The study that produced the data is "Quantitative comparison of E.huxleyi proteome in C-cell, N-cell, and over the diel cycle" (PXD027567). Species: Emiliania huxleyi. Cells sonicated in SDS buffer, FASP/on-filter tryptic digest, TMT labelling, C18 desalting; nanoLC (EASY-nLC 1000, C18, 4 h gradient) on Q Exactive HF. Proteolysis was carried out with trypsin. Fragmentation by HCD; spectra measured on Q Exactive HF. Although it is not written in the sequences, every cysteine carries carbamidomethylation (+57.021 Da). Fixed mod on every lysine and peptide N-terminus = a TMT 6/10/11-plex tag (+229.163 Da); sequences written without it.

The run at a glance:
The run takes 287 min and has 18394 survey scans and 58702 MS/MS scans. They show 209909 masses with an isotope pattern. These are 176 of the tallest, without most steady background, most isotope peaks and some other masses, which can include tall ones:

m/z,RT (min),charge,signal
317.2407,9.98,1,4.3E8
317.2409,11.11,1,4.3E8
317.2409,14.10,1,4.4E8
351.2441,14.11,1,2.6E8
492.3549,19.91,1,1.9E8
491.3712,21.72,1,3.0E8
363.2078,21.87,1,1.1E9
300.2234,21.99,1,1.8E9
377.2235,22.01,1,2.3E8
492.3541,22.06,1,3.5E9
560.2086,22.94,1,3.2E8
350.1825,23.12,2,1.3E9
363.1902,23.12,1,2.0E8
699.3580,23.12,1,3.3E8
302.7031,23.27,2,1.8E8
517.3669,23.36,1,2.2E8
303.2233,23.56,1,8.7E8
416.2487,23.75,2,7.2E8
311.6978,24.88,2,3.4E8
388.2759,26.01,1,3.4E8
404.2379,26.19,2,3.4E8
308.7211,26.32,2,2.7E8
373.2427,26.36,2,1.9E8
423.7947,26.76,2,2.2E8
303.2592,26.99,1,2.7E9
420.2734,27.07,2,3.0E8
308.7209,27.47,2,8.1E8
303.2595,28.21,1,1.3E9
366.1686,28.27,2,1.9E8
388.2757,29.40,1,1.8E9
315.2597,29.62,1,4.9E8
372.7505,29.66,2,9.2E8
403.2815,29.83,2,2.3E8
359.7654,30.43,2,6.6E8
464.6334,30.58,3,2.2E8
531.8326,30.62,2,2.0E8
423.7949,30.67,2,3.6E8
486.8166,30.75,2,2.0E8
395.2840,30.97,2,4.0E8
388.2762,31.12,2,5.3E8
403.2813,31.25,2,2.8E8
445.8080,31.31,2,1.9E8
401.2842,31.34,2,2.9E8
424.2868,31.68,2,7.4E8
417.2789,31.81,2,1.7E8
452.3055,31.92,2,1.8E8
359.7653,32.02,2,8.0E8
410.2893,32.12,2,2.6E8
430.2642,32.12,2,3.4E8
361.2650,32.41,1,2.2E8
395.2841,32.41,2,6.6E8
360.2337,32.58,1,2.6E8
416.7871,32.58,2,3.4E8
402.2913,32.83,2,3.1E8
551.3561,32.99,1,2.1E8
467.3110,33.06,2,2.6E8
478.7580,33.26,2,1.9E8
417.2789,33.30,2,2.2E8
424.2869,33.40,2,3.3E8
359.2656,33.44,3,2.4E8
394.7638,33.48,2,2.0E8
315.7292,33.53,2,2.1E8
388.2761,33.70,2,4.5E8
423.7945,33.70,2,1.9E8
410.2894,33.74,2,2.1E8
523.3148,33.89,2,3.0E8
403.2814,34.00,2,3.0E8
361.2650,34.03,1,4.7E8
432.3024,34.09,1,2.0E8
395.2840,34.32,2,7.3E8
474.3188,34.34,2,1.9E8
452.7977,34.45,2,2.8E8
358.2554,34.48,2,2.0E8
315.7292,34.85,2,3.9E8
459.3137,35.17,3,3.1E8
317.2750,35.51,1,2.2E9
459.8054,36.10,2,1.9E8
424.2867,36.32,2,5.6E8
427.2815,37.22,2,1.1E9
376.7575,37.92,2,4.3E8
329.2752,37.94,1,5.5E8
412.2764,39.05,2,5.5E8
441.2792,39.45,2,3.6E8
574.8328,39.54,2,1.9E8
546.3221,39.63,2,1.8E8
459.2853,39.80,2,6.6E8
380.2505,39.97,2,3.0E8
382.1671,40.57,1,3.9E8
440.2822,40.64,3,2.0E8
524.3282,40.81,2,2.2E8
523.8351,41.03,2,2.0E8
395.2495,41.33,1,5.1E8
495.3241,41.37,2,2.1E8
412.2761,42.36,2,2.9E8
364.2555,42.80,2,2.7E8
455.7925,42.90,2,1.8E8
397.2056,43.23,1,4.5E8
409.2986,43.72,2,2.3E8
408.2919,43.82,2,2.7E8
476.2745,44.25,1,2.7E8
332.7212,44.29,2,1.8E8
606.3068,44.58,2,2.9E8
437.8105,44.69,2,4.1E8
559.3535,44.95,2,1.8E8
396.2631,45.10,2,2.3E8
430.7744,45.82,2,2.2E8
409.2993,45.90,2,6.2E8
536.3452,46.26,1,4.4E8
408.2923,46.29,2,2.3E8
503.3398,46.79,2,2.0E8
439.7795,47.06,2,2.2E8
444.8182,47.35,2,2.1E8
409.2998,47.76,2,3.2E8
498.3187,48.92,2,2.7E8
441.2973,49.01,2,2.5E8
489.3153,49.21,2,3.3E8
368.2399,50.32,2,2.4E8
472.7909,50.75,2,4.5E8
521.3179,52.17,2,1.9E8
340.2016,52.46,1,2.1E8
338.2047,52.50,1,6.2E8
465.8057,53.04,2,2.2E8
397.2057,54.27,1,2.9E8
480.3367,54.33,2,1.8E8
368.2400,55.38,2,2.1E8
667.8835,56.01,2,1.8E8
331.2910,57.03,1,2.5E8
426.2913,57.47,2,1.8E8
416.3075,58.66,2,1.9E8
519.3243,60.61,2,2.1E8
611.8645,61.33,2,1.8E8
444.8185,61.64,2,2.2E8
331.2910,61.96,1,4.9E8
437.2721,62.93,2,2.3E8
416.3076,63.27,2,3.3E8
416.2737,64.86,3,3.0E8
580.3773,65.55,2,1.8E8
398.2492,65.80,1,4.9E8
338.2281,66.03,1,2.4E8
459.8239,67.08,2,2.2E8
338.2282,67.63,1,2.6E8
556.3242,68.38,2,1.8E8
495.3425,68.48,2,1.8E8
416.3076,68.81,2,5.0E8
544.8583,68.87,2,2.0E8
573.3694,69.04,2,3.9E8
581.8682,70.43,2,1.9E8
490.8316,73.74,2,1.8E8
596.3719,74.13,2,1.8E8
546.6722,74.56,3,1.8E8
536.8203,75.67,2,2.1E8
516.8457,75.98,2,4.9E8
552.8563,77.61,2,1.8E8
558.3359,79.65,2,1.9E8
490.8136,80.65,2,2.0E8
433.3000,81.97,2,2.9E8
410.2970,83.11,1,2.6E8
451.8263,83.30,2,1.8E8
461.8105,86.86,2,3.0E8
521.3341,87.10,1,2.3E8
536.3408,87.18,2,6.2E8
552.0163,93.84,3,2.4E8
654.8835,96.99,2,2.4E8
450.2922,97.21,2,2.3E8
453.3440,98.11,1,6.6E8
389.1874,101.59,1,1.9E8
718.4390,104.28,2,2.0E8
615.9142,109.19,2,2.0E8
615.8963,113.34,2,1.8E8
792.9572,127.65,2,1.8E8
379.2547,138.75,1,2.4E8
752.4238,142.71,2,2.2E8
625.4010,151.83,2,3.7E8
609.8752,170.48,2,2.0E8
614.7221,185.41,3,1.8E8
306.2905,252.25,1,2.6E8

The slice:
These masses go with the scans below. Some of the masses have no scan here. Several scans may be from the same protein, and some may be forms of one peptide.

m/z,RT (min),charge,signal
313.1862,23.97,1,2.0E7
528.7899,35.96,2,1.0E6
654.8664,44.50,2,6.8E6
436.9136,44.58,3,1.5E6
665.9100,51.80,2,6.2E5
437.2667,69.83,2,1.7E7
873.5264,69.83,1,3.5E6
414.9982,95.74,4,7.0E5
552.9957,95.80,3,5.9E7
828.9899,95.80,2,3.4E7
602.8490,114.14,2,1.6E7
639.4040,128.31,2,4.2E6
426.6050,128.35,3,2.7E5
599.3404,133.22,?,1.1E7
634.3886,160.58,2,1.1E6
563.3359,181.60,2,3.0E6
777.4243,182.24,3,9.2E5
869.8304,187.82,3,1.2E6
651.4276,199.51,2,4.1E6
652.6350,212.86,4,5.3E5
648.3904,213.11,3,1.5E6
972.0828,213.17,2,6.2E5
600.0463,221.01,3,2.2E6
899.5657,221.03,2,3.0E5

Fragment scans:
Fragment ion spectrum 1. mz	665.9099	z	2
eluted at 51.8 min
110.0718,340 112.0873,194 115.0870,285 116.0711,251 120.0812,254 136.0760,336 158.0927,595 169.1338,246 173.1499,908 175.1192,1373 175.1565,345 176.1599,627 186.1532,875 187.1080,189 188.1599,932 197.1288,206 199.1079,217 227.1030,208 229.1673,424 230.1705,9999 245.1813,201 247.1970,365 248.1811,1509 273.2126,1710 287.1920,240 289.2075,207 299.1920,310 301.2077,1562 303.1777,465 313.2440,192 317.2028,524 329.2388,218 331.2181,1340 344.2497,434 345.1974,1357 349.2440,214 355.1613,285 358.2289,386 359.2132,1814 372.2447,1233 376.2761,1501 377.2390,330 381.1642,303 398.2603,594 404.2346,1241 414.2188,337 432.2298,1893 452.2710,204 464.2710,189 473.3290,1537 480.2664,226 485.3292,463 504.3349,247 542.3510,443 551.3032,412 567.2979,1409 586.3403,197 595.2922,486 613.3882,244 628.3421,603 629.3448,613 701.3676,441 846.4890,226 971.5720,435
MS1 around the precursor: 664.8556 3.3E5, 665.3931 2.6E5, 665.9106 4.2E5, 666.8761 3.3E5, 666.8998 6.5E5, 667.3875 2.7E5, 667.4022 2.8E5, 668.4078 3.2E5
Fragment ions: y1 = 376.2761 | y2 = 473.3290 | y7 = 846.4890 | b1 = 301.2077 | b2 = 372.2447 | b3 = 485.3292 | b4 = 542.3510 | b5 = 613.3882 | a1 = 273.2126 | a2 = 344.2497 | intact tag = 230.1705
Top hit: AALGAGTSPK (confidence 0.99)
Source protein: 6-phosphofructo-2-kinase domain-containing protein (EMIHUDRAFT_196548, R1E5K3)

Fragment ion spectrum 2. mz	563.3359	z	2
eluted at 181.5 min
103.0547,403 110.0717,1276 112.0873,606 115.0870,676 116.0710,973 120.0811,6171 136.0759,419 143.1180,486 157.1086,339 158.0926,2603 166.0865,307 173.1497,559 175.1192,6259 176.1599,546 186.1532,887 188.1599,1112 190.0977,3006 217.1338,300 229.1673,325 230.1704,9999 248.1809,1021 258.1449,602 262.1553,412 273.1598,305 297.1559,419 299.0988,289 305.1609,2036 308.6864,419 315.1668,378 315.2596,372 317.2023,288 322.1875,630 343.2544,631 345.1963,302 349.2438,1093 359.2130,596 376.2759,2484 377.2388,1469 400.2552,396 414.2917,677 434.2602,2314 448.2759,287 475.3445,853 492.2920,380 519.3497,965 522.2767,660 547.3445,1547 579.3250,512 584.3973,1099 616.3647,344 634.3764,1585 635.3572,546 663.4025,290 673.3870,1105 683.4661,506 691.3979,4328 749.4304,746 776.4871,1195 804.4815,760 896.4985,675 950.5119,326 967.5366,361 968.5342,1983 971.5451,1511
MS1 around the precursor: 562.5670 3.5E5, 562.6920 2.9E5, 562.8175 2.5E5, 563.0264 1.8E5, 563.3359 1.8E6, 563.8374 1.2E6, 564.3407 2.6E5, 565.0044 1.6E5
Fragment ions: y1 = 175.1192 | y2 = 322.1875 | y4 = 492.2920 | y5 = 579.3250 | y7 = 749.4304 | b1 = 377.2388 | b2 = 434.2602 | b3 = 547.3445 | b4 = 634.3764 | b5 = 691.3979 | b6 = 804.4815 | y1-18 = 157.1086 | y1-17 = 158.0926 | y2-17 = 305.1609 | b4-18 = 616.3647 | b5-18 = 673.3870 | a1 = 349.2438 | a3 = 519.3497 | a5 = 663.4025 | a6 = 776.4871 | int. GLS = 258.1449 | int. GLSG = 315.1668 | Imm-R-17 = 112.0873 | Imm-F = 120.0811 | intact tag = 230.1704
Top hit: FGLSGIFR (confidence 0.90)
Source protein: Mitochondrial carrier protein (EMIHUDRAFT_434249, R1FFV2)

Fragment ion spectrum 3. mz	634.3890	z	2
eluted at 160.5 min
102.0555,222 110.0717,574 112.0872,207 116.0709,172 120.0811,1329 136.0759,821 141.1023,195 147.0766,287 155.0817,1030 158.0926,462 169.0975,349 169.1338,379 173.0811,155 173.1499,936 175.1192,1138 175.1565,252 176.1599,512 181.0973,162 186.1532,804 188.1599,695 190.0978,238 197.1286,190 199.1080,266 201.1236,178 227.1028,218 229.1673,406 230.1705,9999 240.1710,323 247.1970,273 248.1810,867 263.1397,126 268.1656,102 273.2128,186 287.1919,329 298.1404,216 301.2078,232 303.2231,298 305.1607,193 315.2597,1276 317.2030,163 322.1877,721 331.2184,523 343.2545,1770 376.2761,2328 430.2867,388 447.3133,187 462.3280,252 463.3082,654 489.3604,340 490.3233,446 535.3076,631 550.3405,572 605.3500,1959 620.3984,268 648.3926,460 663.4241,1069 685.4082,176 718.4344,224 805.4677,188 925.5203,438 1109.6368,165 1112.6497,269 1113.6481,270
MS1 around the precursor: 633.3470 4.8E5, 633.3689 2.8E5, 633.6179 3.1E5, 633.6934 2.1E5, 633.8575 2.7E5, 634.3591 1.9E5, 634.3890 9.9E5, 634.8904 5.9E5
Fragment ions: y1 = 376.2761 | y2 = 463.3082 | y3 = 550.3405 | y4 = 663.4241 | y6 = 925.5203 | b1 = 343.2545 | b2 = 490.3233 | b3 = 605.3500 | b4 = 718.4344 | b5 = 805.4677 | a1 = 315.2597 | a2 = 462.3280 | Imm-F = 120.0811 | intact tag = 230.1705
Top hit: LFDLSSK (confidence 0.99)
Source protein: 6-phosphofructo-2-kinase domain-containing protein (EMIHUDRAFT_196548, R1E5K3)

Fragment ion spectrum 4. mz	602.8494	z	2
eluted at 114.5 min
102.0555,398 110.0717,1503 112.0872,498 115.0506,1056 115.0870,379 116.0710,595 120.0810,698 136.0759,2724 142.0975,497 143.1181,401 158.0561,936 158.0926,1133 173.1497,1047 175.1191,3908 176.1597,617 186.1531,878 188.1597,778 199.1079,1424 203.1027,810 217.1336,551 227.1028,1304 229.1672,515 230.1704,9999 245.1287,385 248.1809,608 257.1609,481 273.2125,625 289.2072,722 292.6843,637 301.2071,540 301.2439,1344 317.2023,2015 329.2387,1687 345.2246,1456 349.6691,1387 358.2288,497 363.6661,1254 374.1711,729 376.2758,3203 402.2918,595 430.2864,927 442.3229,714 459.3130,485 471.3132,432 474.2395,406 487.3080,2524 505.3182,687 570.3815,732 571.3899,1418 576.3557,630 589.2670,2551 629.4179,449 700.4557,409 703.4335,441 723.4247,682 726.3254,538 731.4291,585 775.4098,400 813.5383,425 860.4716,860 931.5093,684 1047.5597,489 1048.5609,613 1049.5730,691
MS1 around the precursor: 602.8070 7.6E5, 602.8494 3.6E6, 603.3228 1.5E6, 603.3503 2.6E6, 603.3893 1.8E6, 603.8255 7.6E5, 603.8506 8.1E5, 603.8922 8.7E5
Fragment ions: y1 = 175.1191 | y3 = 345.2246 | y7 = 775.4098 | b1 = 317.2023 | b2 = 430.2864 | b3 = 487.3080 | b5 = 731.4291 | b6 = 860.4716 | b7 = 931.5093 | y1-17 = 158.0926 | y2-17 = 257.1609 | a1 = 289.2072 | a2 = 402.2918 | a3 = 459.3130 | a5 = 703.4335 | int. PFE = 374.1711 | Imm-E = 102.0555 | Imm-R-17 = 112.0872 | Imm-F = 120.0810 | intact tag = 230.1704
Top hit: SIGPFEAVR (confidence 0.99)
Source protein: Mitochondrial carrier protein (EMIHUDRAFT_434249, R1FFV2)

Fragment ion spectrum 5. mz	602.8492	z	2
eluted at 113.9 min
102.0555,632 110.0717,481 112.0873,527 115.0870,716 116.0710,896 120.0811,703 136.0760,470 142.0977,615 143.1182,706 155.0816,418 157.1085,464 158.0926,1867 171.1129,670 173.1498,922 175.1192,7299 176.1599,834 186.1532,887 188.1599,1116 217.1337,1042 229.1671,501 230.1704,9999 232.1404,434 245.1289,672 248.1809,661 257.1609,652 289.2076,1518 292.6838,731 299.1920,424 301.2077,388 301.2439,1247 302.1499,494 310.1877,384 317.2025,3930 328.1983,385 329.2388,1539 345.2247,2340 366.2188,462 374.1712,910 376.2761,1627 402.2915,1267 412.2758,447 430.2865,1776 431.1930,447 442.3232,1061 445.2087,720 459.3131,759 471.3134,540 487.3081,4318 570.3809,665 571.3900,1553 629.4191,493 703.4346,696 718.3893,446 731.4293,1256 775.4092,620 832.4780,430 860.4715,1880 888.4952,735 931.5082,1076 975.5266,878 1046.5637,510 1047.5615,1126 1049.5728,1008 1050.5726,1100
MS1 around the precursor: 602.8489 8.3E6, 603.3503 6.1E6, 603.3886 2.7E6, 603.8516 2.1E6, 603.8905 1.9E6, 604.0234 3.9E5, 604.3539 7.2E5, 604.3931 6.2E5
The same precursor as scan 4. The peaks in common include that scan's b2, b3, b5, b6, b7, y1, y3 and y7.
Fragment ions: y1 = 175.1192 | y3 = 345.2247 | y6 = 718.3893 | y7 = 775.4092 | y8 = 888.4952 | b1 = 317.2025 | b2 = 430.2865 | b3 = 487.3081 | b5 = 731.4293 | b6 = 860.4715 | b7 = 931.5082 | y1-18 = 157.1085 | y1-17 = 158.0926 | y2-17 = 257.1609 | y3-17 = 328.1983 | b2-18 = 412.2758 | a1 = 289.2076 | a2 = 402.2915 | a3 = 459.3131 | a5 = 703.4346 | a6 = 832.4780 | int. IG-28 = 143.1182 | int. GP = 155.0816 | int. IG = 171.1129 | int. PF-28 = 217.1337 | int. PF = 245.1289 | int. GPF = 302.1499 | int. PFE = 374.1712 | int. GPFE = 431.1930 | int. PFEA = 445.2087 | Imm-E = 102.0555 | Imm-R-17 = 112.0873 | Imm-F = 120.0811 | intact tag = 230.1704
Top hit: SIGPFEAVR (confidence 0.99)
Source protein: Mitochondrial carrier protein (EMIHUDRAFT_434249, R1FFV2)

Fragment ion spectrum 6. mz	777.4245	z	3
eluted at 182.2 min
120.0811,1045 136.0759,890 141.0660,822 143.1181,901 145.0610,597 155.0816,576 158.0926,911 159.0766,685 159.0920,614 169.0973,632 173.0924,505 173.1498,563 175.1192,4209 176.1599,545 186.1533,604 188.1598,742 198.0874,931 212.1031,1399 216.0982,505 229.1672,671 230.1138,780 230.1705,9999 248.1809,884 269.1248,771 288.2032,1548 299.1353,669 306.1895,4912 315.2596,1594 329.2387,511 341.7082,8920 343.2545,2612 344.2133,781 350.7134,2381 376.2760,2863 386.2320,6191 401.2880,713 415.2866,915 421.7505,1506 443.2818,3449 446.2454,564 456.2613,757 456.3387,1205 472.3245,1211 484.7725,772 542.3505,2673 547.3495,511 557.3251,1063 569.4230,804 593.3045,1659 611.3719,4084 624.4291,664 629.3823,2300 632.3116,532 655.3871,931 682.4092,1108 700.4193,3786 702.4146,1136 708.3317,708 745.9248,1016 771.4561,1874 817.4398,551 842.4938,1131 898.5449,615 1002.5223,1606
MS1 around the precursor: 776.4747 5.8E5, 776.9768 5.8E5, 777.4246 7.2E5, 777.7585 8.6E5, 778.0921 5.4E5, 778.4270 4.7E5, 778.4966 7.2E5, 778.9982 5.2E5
Fragment ions: y1 = 175.1192 | y2 = 288.2032 | y3 = 401.2880 | y4 = 472.3245 | y6 = 702.4146 | y7 = 817.4398 | y9 = 1002.5223 | b2 = 344.2133 | b3 = 443.2818 | b4 = 542.3505 | b5 = 629.3823 | b6 = 700.4193 | b7 = 771.4561 | b8 = 842.4938 | y1-17 = 158.0926 | b5-18 = 611.3719 | b6-18 = 682.4092 | a3 = 415.2866 | int. ASG-18 = 198.0874 | int. SAA-18 = 212.1031 | int. ASG = 216.0982 | int. SAA = 230.1138 | intact tag = 230.1705
Top hit: GGVVSAAASGATGIGQDTEALIR (confidence 0.99)
Source protein: Putative cytochrome c (EMIHUDRAFT_352094, R1F966)

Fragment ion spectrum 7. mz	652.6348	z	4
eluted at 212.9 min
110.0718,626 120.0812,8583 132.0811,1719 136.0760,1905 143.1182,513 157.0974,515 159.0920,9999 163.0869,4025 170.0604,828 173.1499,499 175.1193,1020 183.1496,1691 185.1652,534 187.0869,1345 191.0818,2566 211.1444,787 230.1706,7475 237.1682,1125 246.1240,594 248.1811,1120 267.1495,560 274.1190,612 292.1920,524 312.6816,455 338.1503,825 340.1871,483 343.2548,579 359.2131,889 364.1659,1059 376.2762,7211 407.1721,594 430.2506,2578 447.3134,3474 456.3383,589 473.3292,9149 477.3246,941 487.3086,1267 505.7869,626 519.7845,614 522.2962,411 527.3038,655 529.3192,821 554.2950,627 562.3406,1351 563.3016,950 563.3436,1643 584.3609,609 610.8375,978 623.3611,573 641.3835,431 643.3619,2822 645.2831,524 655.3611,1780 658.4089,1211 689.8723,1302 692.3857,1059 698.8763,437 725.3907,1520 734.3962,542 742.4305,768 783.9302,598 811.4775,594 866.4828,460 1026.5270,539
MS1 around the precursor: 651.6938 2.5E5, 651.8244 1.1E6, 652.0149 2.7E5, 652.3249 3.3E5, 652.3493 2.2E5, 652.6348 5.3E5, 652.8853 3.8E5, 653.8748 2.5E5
Fragment ions: y1 = 376.2762 | y2 = 473.3292 | y2^2+ = 237.1682 | y4 = 658.4089 | b3 = 487.3086 | b4 = 584.3609 | b8^2+ = 519.7845 | b9^2+ = 563.3016 | b11^2+ = 655.3611 | b12^2+ = 698.8763 | b13^2+ = 734.3962 | b14^2+ = 783.9302 | y4-17 = 641.3835 | b9-18^2+ = 554.2950 | b10-18^2+ = 610.8375 | b12-18^2+ = 689.8723 | b13-18^2+ = 725.3907 | Imm-H = 110.0718 | intact tag = 230.1706
Top hit: GTVPLM[Oxidation]GHSLASAVLGLVGQPK selected as M+1 (confidence 0.95)
Source protein: Mitochondrial carrier protein (EMIHUDRAFT_434249, R1FFV2)

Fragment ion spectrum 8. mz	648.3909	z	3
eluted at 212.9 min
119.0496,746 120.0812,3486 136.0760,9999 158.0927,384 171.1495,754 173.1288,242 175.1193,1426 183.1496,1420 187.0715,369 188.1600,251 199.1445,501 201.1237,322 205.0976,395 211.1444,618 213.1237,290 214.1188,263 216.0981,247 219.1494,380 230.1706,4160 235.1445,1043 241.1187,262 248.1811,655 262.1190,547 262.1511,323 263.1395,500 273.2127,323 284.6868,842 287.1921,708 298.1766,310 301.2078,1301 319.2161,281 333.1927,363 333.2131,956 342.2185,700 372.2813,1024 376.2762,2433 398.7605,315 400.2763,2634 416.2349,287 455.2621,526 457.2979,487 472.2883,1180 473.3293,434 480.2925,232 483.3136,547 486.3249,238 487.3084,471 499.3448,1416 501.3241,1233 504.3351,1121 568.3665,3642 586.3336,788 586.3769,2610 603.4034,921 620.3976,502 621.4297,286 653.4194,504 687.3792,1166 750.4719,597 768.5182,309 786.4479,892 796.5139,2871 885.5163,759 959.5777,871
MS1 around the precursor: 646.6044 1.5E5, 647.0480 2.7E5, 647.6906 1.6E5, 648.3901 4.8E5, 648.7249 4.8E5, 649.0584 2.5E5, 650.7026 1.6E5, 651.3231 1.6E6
Fragment ions: y1 = 175.1193 | y2 = 262.1511 | y4 = 472.2883 | y5 = 586.3336 | y6 = 687.3792 | y7 = 786.4479 | y8 = 885.5163 | b1 = 301.2078 | b2 = 400.2763 | b3 = 499.3448 | b4 = 586.3769 | b6 = 796.5139 | b7 = 959.5777 | y1-17 = 158.0927 | y4-17 = 455.2621 | b4-18 = 568.3665 | a1 = 273.2127 | a2 = 372.2813 | a6 = 768.5182 | int. VV-28 = 171.1495 | int. VT-28 = 173.1288 | int. PI-28 = 183.1496 | int. VV = 199.1445 | int. VT = 201.1237 | int. PI = 211.1444 | int. TN = 216.0981 | int. YV-28 = 235.1445 | int. YV = 263.1395 | int. SPI = 298.1766 | Imm-Y = 136.0760 | intact tag = 230.1706
Top hit: AVVSPIYVVVTNPLSR (confidence 0.99)
Source protein: Mitochondrial carrier protein (EMIHUDRAFT_434249, R1FFV2)

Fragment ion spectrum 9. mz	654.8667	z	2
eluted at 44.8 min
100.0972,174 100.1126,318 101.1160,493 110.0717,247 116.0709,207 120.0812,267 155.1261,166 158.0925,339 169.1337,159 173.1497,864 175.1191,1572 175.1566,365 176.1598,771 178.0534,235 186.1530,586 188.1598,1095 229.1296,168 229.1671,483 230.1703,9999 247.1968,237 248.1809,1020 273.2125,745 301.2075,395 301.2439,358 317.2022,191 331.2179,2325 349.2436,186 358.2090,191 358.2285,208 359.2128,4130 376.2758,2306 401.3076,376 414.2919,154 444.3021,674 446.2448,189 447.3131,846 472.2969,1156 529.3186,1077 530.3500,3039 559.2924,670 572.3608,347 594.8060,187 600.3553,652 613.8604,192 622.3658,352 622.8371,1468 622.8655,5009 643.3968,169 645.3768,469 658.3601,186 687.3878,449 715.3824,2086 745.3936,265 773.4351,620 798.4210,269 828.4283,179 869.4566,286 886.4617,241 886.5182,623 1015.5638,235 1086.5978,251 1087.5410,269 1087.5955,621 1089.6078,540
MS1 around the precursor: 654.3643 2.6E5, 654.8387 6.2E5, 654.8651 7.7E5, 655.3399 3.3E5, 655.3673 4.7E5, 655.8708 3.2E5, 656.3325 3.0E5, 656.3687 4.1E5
Fragment ions: y1 = 376.2758 | y2 = 447.3131 | b1 = 359.2128 | b2 = 472.2969 | b3 = 529.3186 | b4 = 600.3553 | b5 = 715.3824 | y3-64 = 530.3500 | y4-64 = 645.3768 | y6-64 = 773.4351 | y7-64 = 886.5182 | b6-64 = 798.4210 | b7-64 = 869.4566 | a1 = 331.2179 | a2 = 444.3021 | a4 = 572.3608 | a5 = 687.3878 | parent-64^2+ = 622.8655 | intact tag = 230.1703
Top hit: ELGADM[Oxidation]AK (confidence 0.90)
Source protein: Mitochondrial carrier protein (EMIHUDRAFT_434249, R1FFV2)

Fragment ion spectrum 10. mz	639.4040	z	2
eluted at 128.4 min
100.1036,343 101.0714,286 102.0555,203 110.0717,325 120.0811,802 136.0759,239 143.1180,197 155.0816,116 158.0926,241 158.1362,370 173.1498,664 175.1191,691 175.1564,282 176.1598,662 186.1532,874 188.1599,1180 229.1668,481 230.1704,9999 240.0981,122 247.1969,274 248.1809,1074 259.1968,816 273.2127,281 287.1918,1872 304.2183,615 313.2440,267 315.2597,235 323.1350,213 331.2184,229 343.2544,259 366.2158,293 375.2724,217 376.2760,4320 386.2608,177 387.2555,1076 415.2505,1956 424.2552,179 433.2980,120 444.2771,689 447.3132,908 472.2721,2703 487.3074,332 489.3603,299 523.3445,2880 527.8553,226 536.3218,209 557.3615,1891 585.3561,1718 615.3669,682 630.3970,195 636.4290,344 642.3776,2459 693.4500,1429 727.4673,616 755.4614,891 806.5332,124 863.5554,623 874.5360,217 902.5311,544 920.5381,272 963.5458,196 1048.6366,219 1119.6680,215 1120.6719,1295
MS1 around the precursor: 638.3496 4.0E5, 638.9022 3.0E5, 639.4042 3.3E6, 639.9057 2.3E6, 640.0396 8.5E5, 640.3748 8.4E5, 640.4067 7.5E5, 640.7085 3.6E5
Fragment ions: y1 = 376.2760 | y2 = 523.3445 | y3 = 636.4290 | y4 = 693.4500 | y5 = 806.5332 | y6 = 863.5554 | b1 = 287.1918 | b2 = 415.2505 | b3 = 472.2721 | b4 = 585.3561 | b5 = 642.3776 | b6 = 755.4614 | b7 = 902.5311 | a1 = 259.1968 | a2 = 387.2555 | a3 = 444.2771 | a4 = 557.3615 | a6 = 727.4673 | a7 = 874.5360 | parent-18^2+ = 630.3970 | Imm-Q = 101.0714 | Imm-F = 120.0811 | intact tag = 230.1704
Top hit: GQGIGIFK (confidence 0.99)
Source protein: Mitochondrial carrier protein (EMIHUDRAFT_434249, R1FFV2)

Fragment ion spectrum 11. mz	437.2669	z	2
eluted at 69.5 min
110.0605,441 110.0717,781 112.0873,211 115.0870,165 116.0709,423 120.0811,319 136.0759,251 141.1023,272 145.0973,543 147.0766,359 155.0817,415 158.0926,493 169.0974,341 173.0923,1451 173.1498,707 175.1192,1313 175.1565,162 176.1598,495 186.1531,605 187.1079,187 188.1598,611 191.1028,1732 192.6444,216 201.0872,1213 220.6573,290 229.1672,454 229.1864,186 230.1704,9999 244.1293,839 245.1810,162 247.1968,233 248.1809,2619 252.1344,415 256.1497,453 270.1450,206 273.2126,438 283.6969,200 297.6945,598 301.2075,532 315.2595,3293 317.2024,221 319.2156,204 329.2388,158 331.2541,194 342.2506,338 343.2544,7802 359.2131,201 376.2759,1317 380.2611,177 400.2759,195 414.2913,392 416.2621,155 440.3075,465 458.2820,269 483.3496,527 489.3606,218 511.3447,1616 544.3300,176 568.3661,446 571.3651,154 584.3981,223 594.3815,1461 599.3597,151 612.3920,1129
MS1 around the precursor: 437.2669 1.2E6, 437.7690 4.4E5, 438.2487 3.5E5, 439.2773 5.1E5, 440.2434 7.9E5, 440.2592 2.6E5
Fragment ions: y2 = 191.1028 | b1 = 343.2544 | b2 = 440.3075 | b3 = 511.3447 | b4 = 612.3920 | y2-18 = 173.0923 | y3-18 = 244.1293 | b4-18 = 594.3815 | a1 = 315.2595 | a3 = 483.3496 | a4 = 584.3981 | int. PAT-18 = 252.1344 | int. PAT = 270.1450 | intact tag = 230.1704
Top hit: IPATATA (confidence 0.90)
Source protein: Mitochondrial carrier protein (EMIHUDRAFT_434249, R1FFV2)

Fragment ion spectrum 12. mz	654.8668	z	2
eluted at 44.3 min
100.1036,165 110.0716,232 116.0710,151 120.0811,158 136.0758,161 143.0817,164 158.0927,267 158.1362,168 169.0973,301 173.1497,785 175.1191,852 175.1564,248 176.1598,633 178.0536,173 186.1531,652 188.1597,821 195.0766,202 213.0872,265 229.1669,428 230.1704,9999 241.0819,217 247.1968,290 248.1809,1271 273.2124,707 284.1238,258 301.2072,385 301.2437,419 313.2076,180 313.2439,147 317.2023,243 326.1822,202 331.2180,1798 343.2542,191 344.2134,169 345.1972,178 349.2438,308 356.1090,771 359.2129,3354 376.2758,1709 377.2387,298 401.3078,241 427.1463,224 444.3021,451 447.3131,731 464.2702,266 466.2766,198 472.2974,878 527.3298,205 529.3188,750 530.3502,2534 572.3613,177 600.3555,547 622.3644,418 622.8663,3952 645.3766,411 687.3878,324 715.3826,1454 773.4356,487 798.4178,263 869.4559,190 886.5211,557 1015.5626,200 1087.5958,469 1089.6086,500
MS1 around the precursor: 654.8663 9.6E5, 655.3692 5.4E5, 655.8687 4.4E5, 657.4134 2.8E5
The same precursor as scan 9. Recurring here: that scan's b1, b2, b3, b4, b5, y1 and y2.
Fragment ions: y1 = 376.2758 | y2 = 447.3131 | b1 = 359.2129 | b2 = 472.2974 | b3 = 529.3188 | b4 = 600.3555 | b5 = 715.3826 | y3-64 = 530.3502 | y4-64 = 645.3766 | y6-64 = 773.4356 | y7-64 = 886.5211 | b6-64 = 798.4178 | b7-64 = 869.4559 | a1 = 331.2180 | a2 = 444.3021 | a4 = 572.3613 | a5 = 687.3878 | parent-64^2+ = 622.8663 | intact tag = 230.1704
Top hit: ELGADM[Oxidation]AK (confidence 0.90)
Source protein: Mitochondrial carrier protein (EMIHUDRAFT_434249, R1FFV2)

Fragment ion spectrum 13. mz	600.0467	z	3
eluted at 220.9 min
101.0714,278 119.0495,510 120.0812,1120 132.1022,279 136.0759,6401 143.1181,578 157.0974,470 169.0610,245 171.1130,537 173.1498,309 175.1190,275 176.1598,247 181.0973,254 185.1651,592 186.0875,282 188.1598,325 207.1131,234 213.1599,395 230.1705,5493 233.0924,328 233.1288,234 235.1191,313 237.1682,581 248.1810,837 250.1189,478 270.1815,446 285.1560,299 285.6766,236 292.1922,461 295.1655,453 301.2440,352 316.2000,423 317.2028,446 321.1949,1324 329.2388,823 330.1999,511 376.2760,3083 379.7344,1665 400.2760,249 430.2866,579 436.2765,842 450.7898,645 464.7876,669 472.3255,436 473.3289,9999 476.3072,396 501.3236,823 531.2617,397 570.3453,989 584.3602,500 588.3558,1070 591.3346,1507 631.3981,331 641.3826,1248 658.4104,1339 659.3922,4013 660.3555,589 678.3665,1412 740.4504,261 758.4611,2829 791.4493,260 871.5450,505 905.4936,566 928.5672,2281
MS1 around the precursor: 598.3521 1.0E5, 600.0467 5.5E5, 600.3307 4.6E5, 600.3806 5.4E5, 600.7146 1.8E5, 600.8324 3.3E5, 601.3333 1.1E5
Fragment ions: y1 = 376.2760 | y2 = 473.3289 | y2^2+ = 237.1682 | y4 = 658.4104 | b1 = 317.2028 | b2 = 430.2866 | b3 = 501.3236 | b4 = 588.3558 | b5 = 659.3922 | b6 = 758.4611 | b7 = 871.5450 | b8 = 928.5672 | y3-17 = 584.3602 | y4-17^2+ = 321.1949 | b4-18 = 570.3453 | b5-18 = 641.3826 | b6-18 = 740.4504 | a5 = 631.3981 | int. AV-28 = 143.1181 | int. VG = 157.0974 | int. AV = 171.1130 | int. VL-28 = 185.1651 | int. GQ = 186.0875 | int. VL = 213.1599 | int. VLG = 270.1815 | int. VGQ = 285.1560 | Imm-Q = 101.0714 | intact tag = 230.1705
Top hit: SLASAVLGLVGQPK (confidence 0.99)
Source protein: Mitochondrial carrier protein (EMIHUDRAFT_434249, R1FFV2)

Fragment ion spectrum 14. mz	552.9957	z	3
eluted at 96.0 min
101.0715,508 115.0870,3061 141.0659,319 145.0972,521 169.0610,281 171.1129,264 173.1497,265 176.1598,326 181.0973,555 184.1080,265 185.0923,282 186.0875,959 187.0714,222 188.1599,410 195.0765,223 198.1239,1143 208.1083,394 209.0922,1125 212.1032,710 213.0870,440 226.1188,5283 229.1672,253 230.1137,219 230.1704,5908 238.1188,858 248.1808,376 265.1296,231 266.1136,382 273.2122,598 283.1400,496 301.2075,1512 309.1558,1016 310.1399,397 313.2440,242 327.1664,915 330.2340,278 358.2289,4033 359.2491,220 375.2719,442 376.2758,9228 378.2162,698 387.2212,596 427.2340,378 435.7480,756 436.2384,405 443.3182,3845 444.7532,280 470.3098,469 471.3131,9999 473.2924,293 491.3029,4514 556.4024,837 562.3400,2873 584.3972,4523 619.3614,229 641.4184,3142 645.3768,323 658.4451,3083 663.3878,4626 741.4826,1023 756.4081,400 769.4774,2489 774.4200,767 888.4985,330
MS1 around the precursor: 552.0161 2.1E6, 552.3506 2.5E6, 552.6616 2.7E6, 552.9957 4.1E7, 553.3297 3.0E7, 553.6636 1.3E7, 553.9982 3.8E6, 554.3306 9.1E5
Fragment ions: y1 = 376.2758 | y2 = 491.3029 | y3 = 562.3400 | y4 = 663.3878 | y6 = 888.4985 | y6^2+ = 444.7532 | b1 = 301.2075 | b2 = 358.2289 | b3 = 471.3131 | b4 = 584.3972 | b5 = 641.4184 | b6 = 769.4774 | y1-17 = 359.2491 | y2-18 = 473.2924 | y4-18 = 645.3768 | y5-17 = 774.4200 | y5-18^2+ = 387.2212 | y6-18^2+ = 435.7480 | y6-17^2+ = 436.2384 | a1 = 273.2122 | a2 = 330.2340 | a3 = 443.3182 | a4 = 556.4024 | a6 = 741.4826 | int. GL = 171.1129 | int. GQ = 186.0875 | int. AD = 187.0714 | int. QP-28 = 198.1239 | int. QT-18 = 212.1032 | int. QP = 226.1188 | int. QT = 230.1137 | int. GQP = 283.1400 | int. PQT-18 = 309.1558 | int. PQT = 327.1664 | Imm-Q = 101.0715 | intact tag = 230.1704
Top hit: AGLLGQPQTADK (confidence 0.99)
Source protein: Light harvesting protein (EHUX00137_LOCUS42428, A0A7S3TSB4)

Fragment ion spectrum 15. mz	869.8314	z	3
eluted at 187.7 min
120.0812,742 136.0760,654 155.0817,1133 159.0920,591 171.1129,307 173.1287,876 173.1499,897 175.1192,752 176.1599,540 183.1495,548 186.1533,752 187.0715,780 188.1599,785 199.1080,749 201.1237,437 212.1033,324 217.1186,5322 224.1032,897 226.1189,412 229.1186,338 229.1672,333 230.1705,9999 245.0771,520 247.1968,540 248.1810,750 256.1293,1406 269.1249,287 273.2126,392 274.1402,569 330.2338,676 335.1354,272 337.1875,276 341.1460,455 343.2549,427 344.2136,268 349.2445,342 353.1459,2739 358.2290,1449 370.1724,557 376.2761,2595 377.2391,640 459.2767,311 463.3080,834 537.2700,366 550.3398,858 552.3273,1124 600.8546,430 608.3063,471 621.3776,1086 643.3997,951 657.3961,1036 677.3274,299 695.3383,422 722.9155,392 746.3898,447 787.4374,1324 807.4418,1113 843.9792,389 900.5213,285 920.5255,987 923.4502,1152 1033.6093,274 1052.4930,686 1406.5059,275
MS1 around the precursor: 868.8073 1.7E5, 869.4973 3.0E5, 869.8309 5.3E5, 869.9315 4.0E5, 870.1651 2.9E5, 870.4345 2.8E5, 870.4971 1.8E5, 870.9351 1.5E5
Fragment ions: y1 = 376.2761 | y2 = 463.3080 | y3 = 550.3398 | y4 = 621.3776 | y6 = 807.4418 | y7 = 920.5255 | y8 = 1033.6093 | b1 = 358.2290 | b2 = 459.2767 | b5 = 746.3898 | b6^2+ = 552.3273 | b7^2+ = 600.8546 | b8^2+ = 657.3961 | b9^2+ = 722.9155 | b10^2+ = 787.4374 | b11^2+ = 843.9792 | b12^2+ = 900.5213 | a1 = 330.2338 | intact tag = 230.1705
Top hit: QTGTEKPIMEILGEASSK selected as M+1 (confidence 0.99)
Source protein: Mitochondrial carrier protein (EMIHUDRAFT_434249, R1FFV2)

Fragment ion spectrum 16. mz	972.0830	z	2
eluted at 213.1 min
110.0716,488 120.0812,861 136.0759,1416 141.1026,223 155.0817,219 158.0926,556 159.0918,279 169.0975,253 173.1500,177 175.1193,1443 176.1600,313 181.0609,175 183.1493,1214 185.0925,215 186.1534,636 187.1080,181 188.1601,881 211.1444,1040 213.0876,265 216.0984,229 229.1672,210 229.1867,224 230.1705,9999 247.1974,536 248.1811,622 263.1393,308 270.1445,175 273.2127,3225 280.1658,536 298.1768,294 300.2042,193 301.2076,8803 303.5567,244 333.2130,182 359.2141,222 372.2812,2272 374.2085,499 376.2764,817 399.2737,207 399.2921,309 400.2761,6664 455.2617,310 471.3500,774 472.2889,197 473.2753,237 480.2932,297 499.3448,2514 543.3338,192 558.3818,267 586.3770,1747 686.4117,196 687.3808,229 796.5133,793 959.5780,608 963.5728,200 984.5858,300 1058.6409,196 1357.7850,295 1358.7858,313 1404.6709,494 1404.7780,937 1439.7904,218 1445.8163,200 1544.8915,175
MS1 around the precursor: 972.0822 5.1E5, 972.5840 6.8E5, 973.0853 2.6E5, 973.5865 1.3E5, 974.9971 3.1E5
The same neutral mass as scan 8, in a different charge state and at about the same time. The peaks in common include scan 8's b2, b3, b4, b6, b7, y1, y4 and y6.
Fragment ions: y1 = 175.1193 | y4 = 472.2889 | y6 = 687.3808 | y9 = 984.5858 | y12 = 1357.7850 | b1 = 301.2076 | b2 = 400.2761 | b3 = 499.3448 | b4 = 586.3770 | b6 = 796.5133 | b7 = 959.5780 | b8 = 1058.6409 | y1-17 = 158.0926 | y4-17 = 455.2617 | a1 = 273.2127 | a2 = 372.2812 | a3 = 471.3500 | a4 = 558.3818 | parent-17^2+ = 963.5728 | int. VS-18 = 169.0975 | int. PI-28 = 183.1493 | int. SP = 185.0925 | int. VS = 187.1080 | int. PI = 211.1444 | int. TN = 216.0984 | int. YV = 263.1393 | int. SPI-18 = 280.1658 | int. SPI = 298.1768 | int. PIY = 374.2085 | int. PIYV = 473.2753 | Imm-Y = 136.0759 | intact tag = 230.1705 | y12 iso1 = 1358.7858
Top hit: AVVSPIYVVVTNPLSR (confidence 0.99)
Source protein: Mitochondrial carrier protein (EMIHUDRAFT_434249, R1FFV2)

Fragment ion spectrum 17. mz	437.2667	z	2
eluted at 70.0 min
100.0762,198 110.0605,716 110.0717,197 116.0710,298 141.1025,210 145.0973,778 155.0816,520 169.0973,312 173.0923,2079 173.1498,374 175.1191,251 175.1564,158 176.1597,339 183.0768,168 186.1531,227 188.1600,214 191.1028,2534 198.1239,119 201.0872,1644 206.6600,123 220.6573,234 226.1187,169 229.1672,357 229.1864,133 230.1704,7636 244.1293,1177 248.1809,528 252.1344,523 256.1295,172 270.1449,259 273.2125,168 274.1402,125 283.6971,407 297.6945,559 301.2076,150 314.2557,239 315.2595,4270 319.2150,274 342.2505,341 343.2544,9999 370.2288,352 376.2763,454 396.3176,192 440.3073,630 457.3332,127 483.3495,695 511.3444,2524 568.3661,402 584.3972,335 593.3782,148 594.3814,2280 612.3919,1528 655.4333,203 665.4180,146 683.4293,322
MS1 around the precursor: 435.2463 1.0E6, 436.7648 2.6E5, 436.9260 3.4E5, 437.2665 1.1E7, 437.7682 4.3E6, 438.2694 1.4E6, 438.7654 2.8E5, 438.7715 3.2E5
The same precursor as scan 11. Shared peaks include scan 11's b1, b2, b3, b4 and y2.
Fragment ions: y2 = 191.1028 | b1 = 343.2544 | b2 = 440.3073 | b3 = 511.3444 | b4 = 612.3919 | b5 = 683.4293 | y2-18 = 173.0923 | y3-18 = 244.1293 | b4-18 = 594.3814 | b5-18 = 665.4180 | a1 = 315.2595 | a3 = 483.3495 | a4 = 584.3972 | a5 = 655.4333 | int. PA-28 = 141.1025 | int. PA = 169.0973 | int. PAT-18 = 252.1344 | int. TAT-18 = 256.1295 | int. PAT = 270.1449 | int. TAT = 274.1402 | intact tag = 230.1704
Top hit: IPATATA (confidence 0.95)
Source protein: Mitochondrial carrier protein (EMIHUDRAFT_434249, R1FFV2)

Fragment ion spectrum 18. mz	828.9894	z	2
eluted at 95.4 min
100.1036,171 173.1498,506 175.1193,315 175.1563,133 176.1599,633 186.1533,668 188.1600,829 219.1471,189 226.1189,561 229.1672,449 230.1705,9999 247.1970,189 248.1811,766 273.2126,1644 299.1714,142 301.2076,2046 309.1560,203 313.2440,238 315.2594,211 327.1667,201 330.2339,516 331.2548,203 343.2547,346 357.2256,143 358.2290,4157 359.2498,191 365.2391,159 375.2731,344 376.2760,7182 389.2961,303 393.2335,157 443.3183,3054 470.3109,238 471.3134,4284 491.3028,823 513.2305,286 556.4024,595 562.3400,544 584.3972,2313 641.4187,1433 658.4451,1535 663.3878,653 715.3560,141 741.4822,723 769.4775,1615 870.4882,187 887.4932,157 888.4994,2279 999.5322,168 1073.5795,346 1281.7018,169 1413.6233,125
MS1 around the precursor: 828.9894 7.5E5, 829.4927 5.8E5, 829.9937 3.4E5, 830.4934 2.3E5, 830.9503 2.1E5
The same neutral mass as scan 14, at another charge. Recurring here: scan 14's b4, b5, b6, y1, y2, y3, y4 and y6.
Fragment ions: y1 = 376.2760 | y2 = 491.3028 | y3 = 562.3400 | y4 = 663.3878 | y6 = 888.4994 | y8 = 1073.5795 | b1 = 301.2076 | b2 = 358.2290 | b3 = 471.3134 | b4 = 584.3972 | b5 = 641.4187 | b6 = 769.4775 | b11 = 1281.7018 | y1-17 = 359.2498 | y6-18 = 870.4882 | y7-17 = 999.5322 | a1 = 273.2126 | a2 = 330.2339 | a3 = 443.3183 | a4 = 556.4024 | a6 = 741.4822 | int. QP = 226.1189 | int. LGQ = 299.1714 | int. PQT-18 = 309.1560 | int. PQT = 327.1667 | int. PQTAD = 513.2305 | intact tag = 230.1705
Top hit: AGLLGQPQTADK (confidence 0.99)
Source protein: Light harvesting protein (EHUX00137_LOCUS42428, A0A7S3TSB4)

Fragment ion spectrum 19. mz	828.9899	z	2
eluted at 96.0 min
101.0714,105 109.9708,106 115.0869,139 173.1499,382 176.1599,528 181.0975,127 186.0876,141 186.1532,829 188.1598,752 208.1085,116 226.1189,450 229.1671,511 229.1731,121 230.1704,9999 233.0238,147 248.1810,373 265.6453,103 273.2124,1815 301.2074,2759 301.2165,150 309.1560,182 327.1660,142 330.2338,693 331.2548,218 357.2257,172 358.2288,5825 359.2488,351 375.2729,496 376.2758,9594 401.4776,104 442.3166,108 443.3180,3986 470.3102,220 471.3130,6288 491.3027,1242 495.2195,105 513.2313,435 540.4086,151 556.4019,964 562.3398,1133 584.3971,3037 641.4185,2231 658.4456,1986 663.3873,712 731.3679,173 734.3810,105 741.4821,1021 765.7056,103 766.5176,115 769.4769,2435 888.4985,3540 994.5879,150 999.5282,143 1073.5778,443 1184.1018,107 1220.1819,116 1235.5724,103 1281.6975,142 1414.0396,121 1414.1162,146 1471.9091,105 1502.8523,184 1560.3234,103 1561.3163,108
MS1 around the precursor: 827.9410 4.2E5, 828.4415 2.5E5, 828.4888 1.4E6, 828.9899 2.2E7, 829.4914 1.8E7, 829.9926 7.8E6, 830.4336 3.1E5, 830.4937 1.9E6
Same neutral mass as scan 14, in a different charge state and at about the same time. Shared peaks include that scan's b4, b5, b6, y1, y2, y3, y4 and y6.
Fragment ions: y1 = 376.2758 | y2 = 491.3027 | y3 = 562.3398 | y4 = 663.3873 | y6 = 888.4985 | y8 = 1073.5778 | b1 = 301.2074 | b2 = 358.2288 | b3 = 471.3130 | b4 = 584.3971 | b5 = 641.4185 | b6 = 769.4769 | b8 = 994.5879 | b11 = 1281.6975 | y1-17 = 359.2488 | y7-17 = 999.5282 | a1 = 273.2124 | a2 = 330.2338 | a3 = 443.3180 | a4 = 556.4019 | a6 = 741.4821 | int. GQ = 186.0876 | int. QP = 226.1189 | int. PQT-18 = 309.1560 | int. PQT = 327.1660 | int. PQTAD = 513.2313 | Imm-Q = 101.0714 | intact tag = 230.1704
Top hit: AGLLGQPQTADK (confidence 0.99)
Source protein: Light harvesting protein (EHUX00137_LOCUS42428, A0A7S3TSB4)

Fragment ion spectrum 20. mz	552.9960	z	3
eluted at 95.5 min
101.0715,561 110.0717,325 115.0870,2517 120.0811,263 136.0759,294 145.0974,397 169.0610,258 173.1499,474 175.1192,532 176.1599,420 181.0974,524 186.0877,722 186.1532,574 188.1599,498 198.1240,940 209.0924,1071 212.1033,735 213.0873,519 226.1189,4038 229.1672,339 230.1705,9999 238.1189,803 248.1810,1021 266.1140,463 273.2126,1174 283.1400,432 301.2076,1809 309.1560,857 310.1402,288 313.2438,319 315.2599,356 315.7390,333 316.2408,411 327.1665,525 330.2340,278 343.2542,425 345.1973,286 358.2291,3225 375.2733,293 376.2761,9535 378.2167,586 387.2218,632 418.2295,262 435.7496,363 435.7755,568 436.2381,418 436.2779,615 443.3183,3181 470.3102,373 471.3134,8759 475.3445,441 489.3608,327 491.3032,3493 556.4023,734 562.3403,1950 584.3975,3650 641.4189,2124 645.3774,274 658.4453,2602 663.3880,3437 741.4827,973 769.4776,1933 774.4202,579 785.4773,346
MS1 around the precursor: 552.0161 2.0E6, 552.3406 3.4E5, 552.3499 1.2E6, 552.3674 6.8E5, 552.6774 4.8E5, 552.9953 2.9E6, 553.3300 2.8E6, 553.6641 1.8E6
Same precursor as scan 14. Recurring here: scan 14's b3, b4, b5, b6, y1, y2, y3 and y4.
Fragment ions: y1 = 376.2761 | y2 = 491.3032 | y3 = 562.3403 | y4 = 663.3880 | b1 = 301.2076 | b2 = 358.2291 | b3 = 471.3134 | b4 = 584.3975 | b5 = 641.4189 | b6 = 769.4776 | y4-18 = 645.3774 | y5-17 = 774.4202 | y5-18^2+ = 387.2218 | y6-18^2+ = 435.7496 | y6-17^2+ = 436.2381 | a1 = 273.2126 | a2 = 330.2340 | a3 = 443.3183 | a4 = 556.4023 | a6 = 741.4827 | int. GQ = 186.0877 | int. QP-28 = 198.1240 | int. QP = 226.1189 | int. GQP = 283.1400 | int. PQT-18 = 309.1560 | int. PQT = 327.1665 | Imm-Q = 101.0715 | intact tag = 230.1705
Top hit: AGLLGQPQTADK (confidence 0.99)
Source protein: Light harvesting protein (EHUX00137_LOCUS42428, A0A7S3TSB4)

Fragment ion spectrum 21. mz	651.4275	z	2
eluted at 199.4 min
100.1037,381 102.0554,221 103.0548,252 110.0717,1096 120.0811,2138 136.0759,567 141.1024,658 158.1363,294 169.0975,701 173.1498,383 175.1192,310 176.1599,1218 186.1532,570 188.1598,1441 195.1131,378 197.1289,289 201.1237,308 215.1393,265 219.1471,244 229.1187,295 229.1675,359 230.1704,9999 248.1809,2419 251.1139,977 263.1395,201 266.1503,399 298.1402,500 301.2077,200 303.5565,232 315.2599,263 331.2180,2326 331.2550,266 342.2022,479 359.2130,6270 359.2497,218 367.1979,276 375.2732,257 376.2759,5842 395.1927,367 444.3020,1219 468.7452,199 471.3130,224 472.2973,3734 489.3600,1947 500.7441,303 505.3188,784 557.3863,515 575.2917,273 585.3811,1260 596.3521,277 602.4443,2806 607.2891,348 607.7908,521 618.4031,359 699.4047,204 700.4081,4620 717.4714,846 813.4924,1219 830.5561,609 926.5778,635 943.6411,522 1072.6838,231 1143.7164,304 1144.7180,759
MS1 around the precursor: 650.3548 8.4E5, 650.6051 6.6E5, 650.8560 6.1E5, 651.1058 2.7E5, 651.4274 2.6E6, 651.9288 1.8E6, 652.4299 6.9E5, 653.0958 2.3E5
Fragment ions: y1 = 376.2759 | y2 = 489.3600 | y3 = 602.4443 | y4 = 717.4714 | y5 = 830.5561 | y6 = 943.6411 | b1 = 359.2130 | b2 = 472.2973 | b3 = 585.3811 | b4 = 700.4081 | b5 = 813.4924 | b6 = 926.5778 | y1-17 = 359.2497 | a1 = 331.2180 | a2 = 444.3020 | a3 = 557.3863 | int. ID-28 = 201.1237 | int. ID = 229.1187 | int. LID = 342.2022 | Imm-E = 102.0554 | intact tag = 230.1704
Top hit: ELIDLLK (confidence 0.95); else ELLDLLK (confidence 0.05)

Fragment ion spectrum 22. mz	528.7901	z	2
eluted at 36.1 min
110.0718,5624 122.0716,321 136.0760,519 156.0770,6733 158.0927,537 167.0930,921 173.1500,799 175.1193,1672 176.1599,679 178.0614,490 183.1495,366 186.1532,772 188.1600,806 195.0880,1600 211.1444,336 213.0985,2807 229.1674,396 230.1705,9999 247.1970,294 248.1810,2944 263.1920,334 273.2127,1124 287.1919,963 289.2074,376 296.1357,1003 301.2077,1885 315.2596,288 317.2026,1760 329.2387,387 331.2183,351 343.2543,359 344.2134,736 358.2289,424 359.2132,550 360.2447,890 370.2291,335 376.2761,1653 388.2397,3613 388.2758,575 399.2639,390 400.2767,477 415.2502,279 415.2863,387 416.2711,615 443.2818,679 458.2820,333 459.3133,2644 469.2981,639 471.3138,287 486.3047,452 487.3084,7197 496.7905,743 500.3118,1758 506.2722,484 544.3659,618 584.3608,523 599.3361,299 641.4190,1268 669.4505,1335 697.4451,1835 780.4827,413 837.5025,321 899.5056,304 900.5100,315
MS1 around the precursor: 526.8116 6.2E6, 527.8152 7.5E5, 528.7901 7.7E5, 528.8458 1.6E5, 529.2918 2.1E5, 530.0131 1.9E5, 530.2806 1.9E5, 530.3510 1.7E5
Fragment ions: y1 = 156.0770 | y2 = 213.0985 | b1 = 287.1919 | b2 = 388.2397 | b3 = 487.3084 | b4 = 584.3608 | b5 = 697.4451 | y2-18 = 195.0880 | y3-64 = 296.1357 | y5-64 = 506.2722 | b2-18 = 370.2291 | b3-18 = 469.2981 | b6-64 = 780.4827 | b7-64 = 837.5025 | a2 = 360.2447 | a3 = 459.3133 | a5 = 669.4505 | parent-64^2+ = 496.7905 | int. PL-28 = 183.1495 | int. PL = 211.1444 | Imm-H = 110.0718 | intact tag = 230.1705
Top hit: GTVPLM[Oxidation]GH (confidence 0.99)
Source protein: Mitochondrial carrier protein (EMIHUDRAFT_434249, R1FFV2)

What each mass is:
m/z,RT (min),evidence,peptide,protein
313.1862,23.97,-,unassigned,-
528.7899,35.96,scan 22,GTVPLM[Oxidation]GH,Mitochondrial carrier protein (R1FFV2)
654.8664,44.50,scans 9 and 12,ELGADM[Oxidation]AK,Mitochondrial carrier protein (R1FFV2)
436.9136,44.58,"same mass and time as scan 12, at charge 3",ELGADM[Oxidation]AK,Mitochondrial carrier protein (R1FFV2)
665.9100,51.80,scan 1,AALGAGTSPK,6-phosphofructo-2-kinase domain-containing protein (R1E5K3)
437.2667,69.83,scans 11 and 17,IPATATA,Mitochondrial carrier protein (R1FFV2)
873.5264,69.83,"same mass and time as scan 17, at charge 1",IPATATA,Mitochondrial carrier protein (R1FFV2)
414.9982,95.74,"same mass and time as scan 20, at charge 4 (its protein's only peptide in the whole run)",AGLLGQPQTADK,Light harvesting protein (A0A7S3TSB4) (rests on one peptide)
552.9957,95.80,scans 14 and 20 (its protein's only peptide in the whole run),AGLLGQPQTADK,Light harvesting protein (A0A7S3TSB4) (rests on one peptide)
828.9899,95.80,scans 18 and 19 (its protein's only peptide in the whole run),AGLLGQPQTADK,Light harvesting protein (A0A7S3TSB4) (rests on one peptide)
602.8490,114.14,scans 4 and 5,SIGPFEAVR,Mitochondrial carrier protein (R1FFV2)
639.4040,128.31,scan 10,GQGIGIFK,Mitochondrial carrier protein (R1FFV2)
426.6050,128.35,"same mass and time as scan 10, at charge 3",GQGIGIFK,Mitochondrial carrier protein (R1FFV2)
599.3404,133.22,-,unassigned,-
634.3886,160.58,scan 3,LFDLSSK,6-phosphofructo-2-kinase domain-containing protein (R1E5K3)
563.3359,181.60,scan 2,FGLSGIFR,Mitochondrial carrier protein (R1FFV2)
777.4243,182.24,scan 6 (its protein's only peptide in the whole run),GGVVSAAASGATGIGQDTEALIR,Putative cytochrome c (R1F966) (rests on one peptide)
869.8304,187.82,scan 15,QTGTEKPIMEILGEASSK selected as M+1,Mitochondrial carrier protein (R1FFV2)
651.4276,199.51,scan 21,ELIDLLK,-
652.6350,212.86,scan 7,GTVPLM[Oxidation]GHSLASAVLGLVGQPK selected as M+1,Mitochondrial carrier protein (R1FFV2)
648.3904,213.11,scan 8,AVVSPIYVVVTNPLSR,Mitochondrial carrier protein (R1FFV2)
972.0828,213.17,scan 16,AVVSPIYVVVTNPLSR,Mitochondrial carrier protein (R1FFV2)
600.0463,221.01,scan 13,SLASAVLGLVGQPK,Mitochondrial carrier protein (R1FFV2)
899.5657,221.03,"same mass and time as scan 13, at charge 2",SLASAVLGLVGQPK,Mitochondrial carrier protein (R1FFV2)

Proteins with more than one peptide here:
- Scans 1 and 3: 2 peptides of 6-phosphofructo-2-kinase domain-containing protein (EMIHUDRAFT_196548, R1E5K3). These scans cover residues 302-308 and 498-507 of its 623 residues.
- Scans 2, 4, 5, 7, 8, 9, 10, 11, 12, 13, 15, 16, 17 and 22: 10 peptides of Mitochondrial carrier protein (EMIHUDRAFT_434249, R1FFV2). These scans cover residues 149-166, 174-195, 221-236, 250-282 and 311-317 of its 317 residues.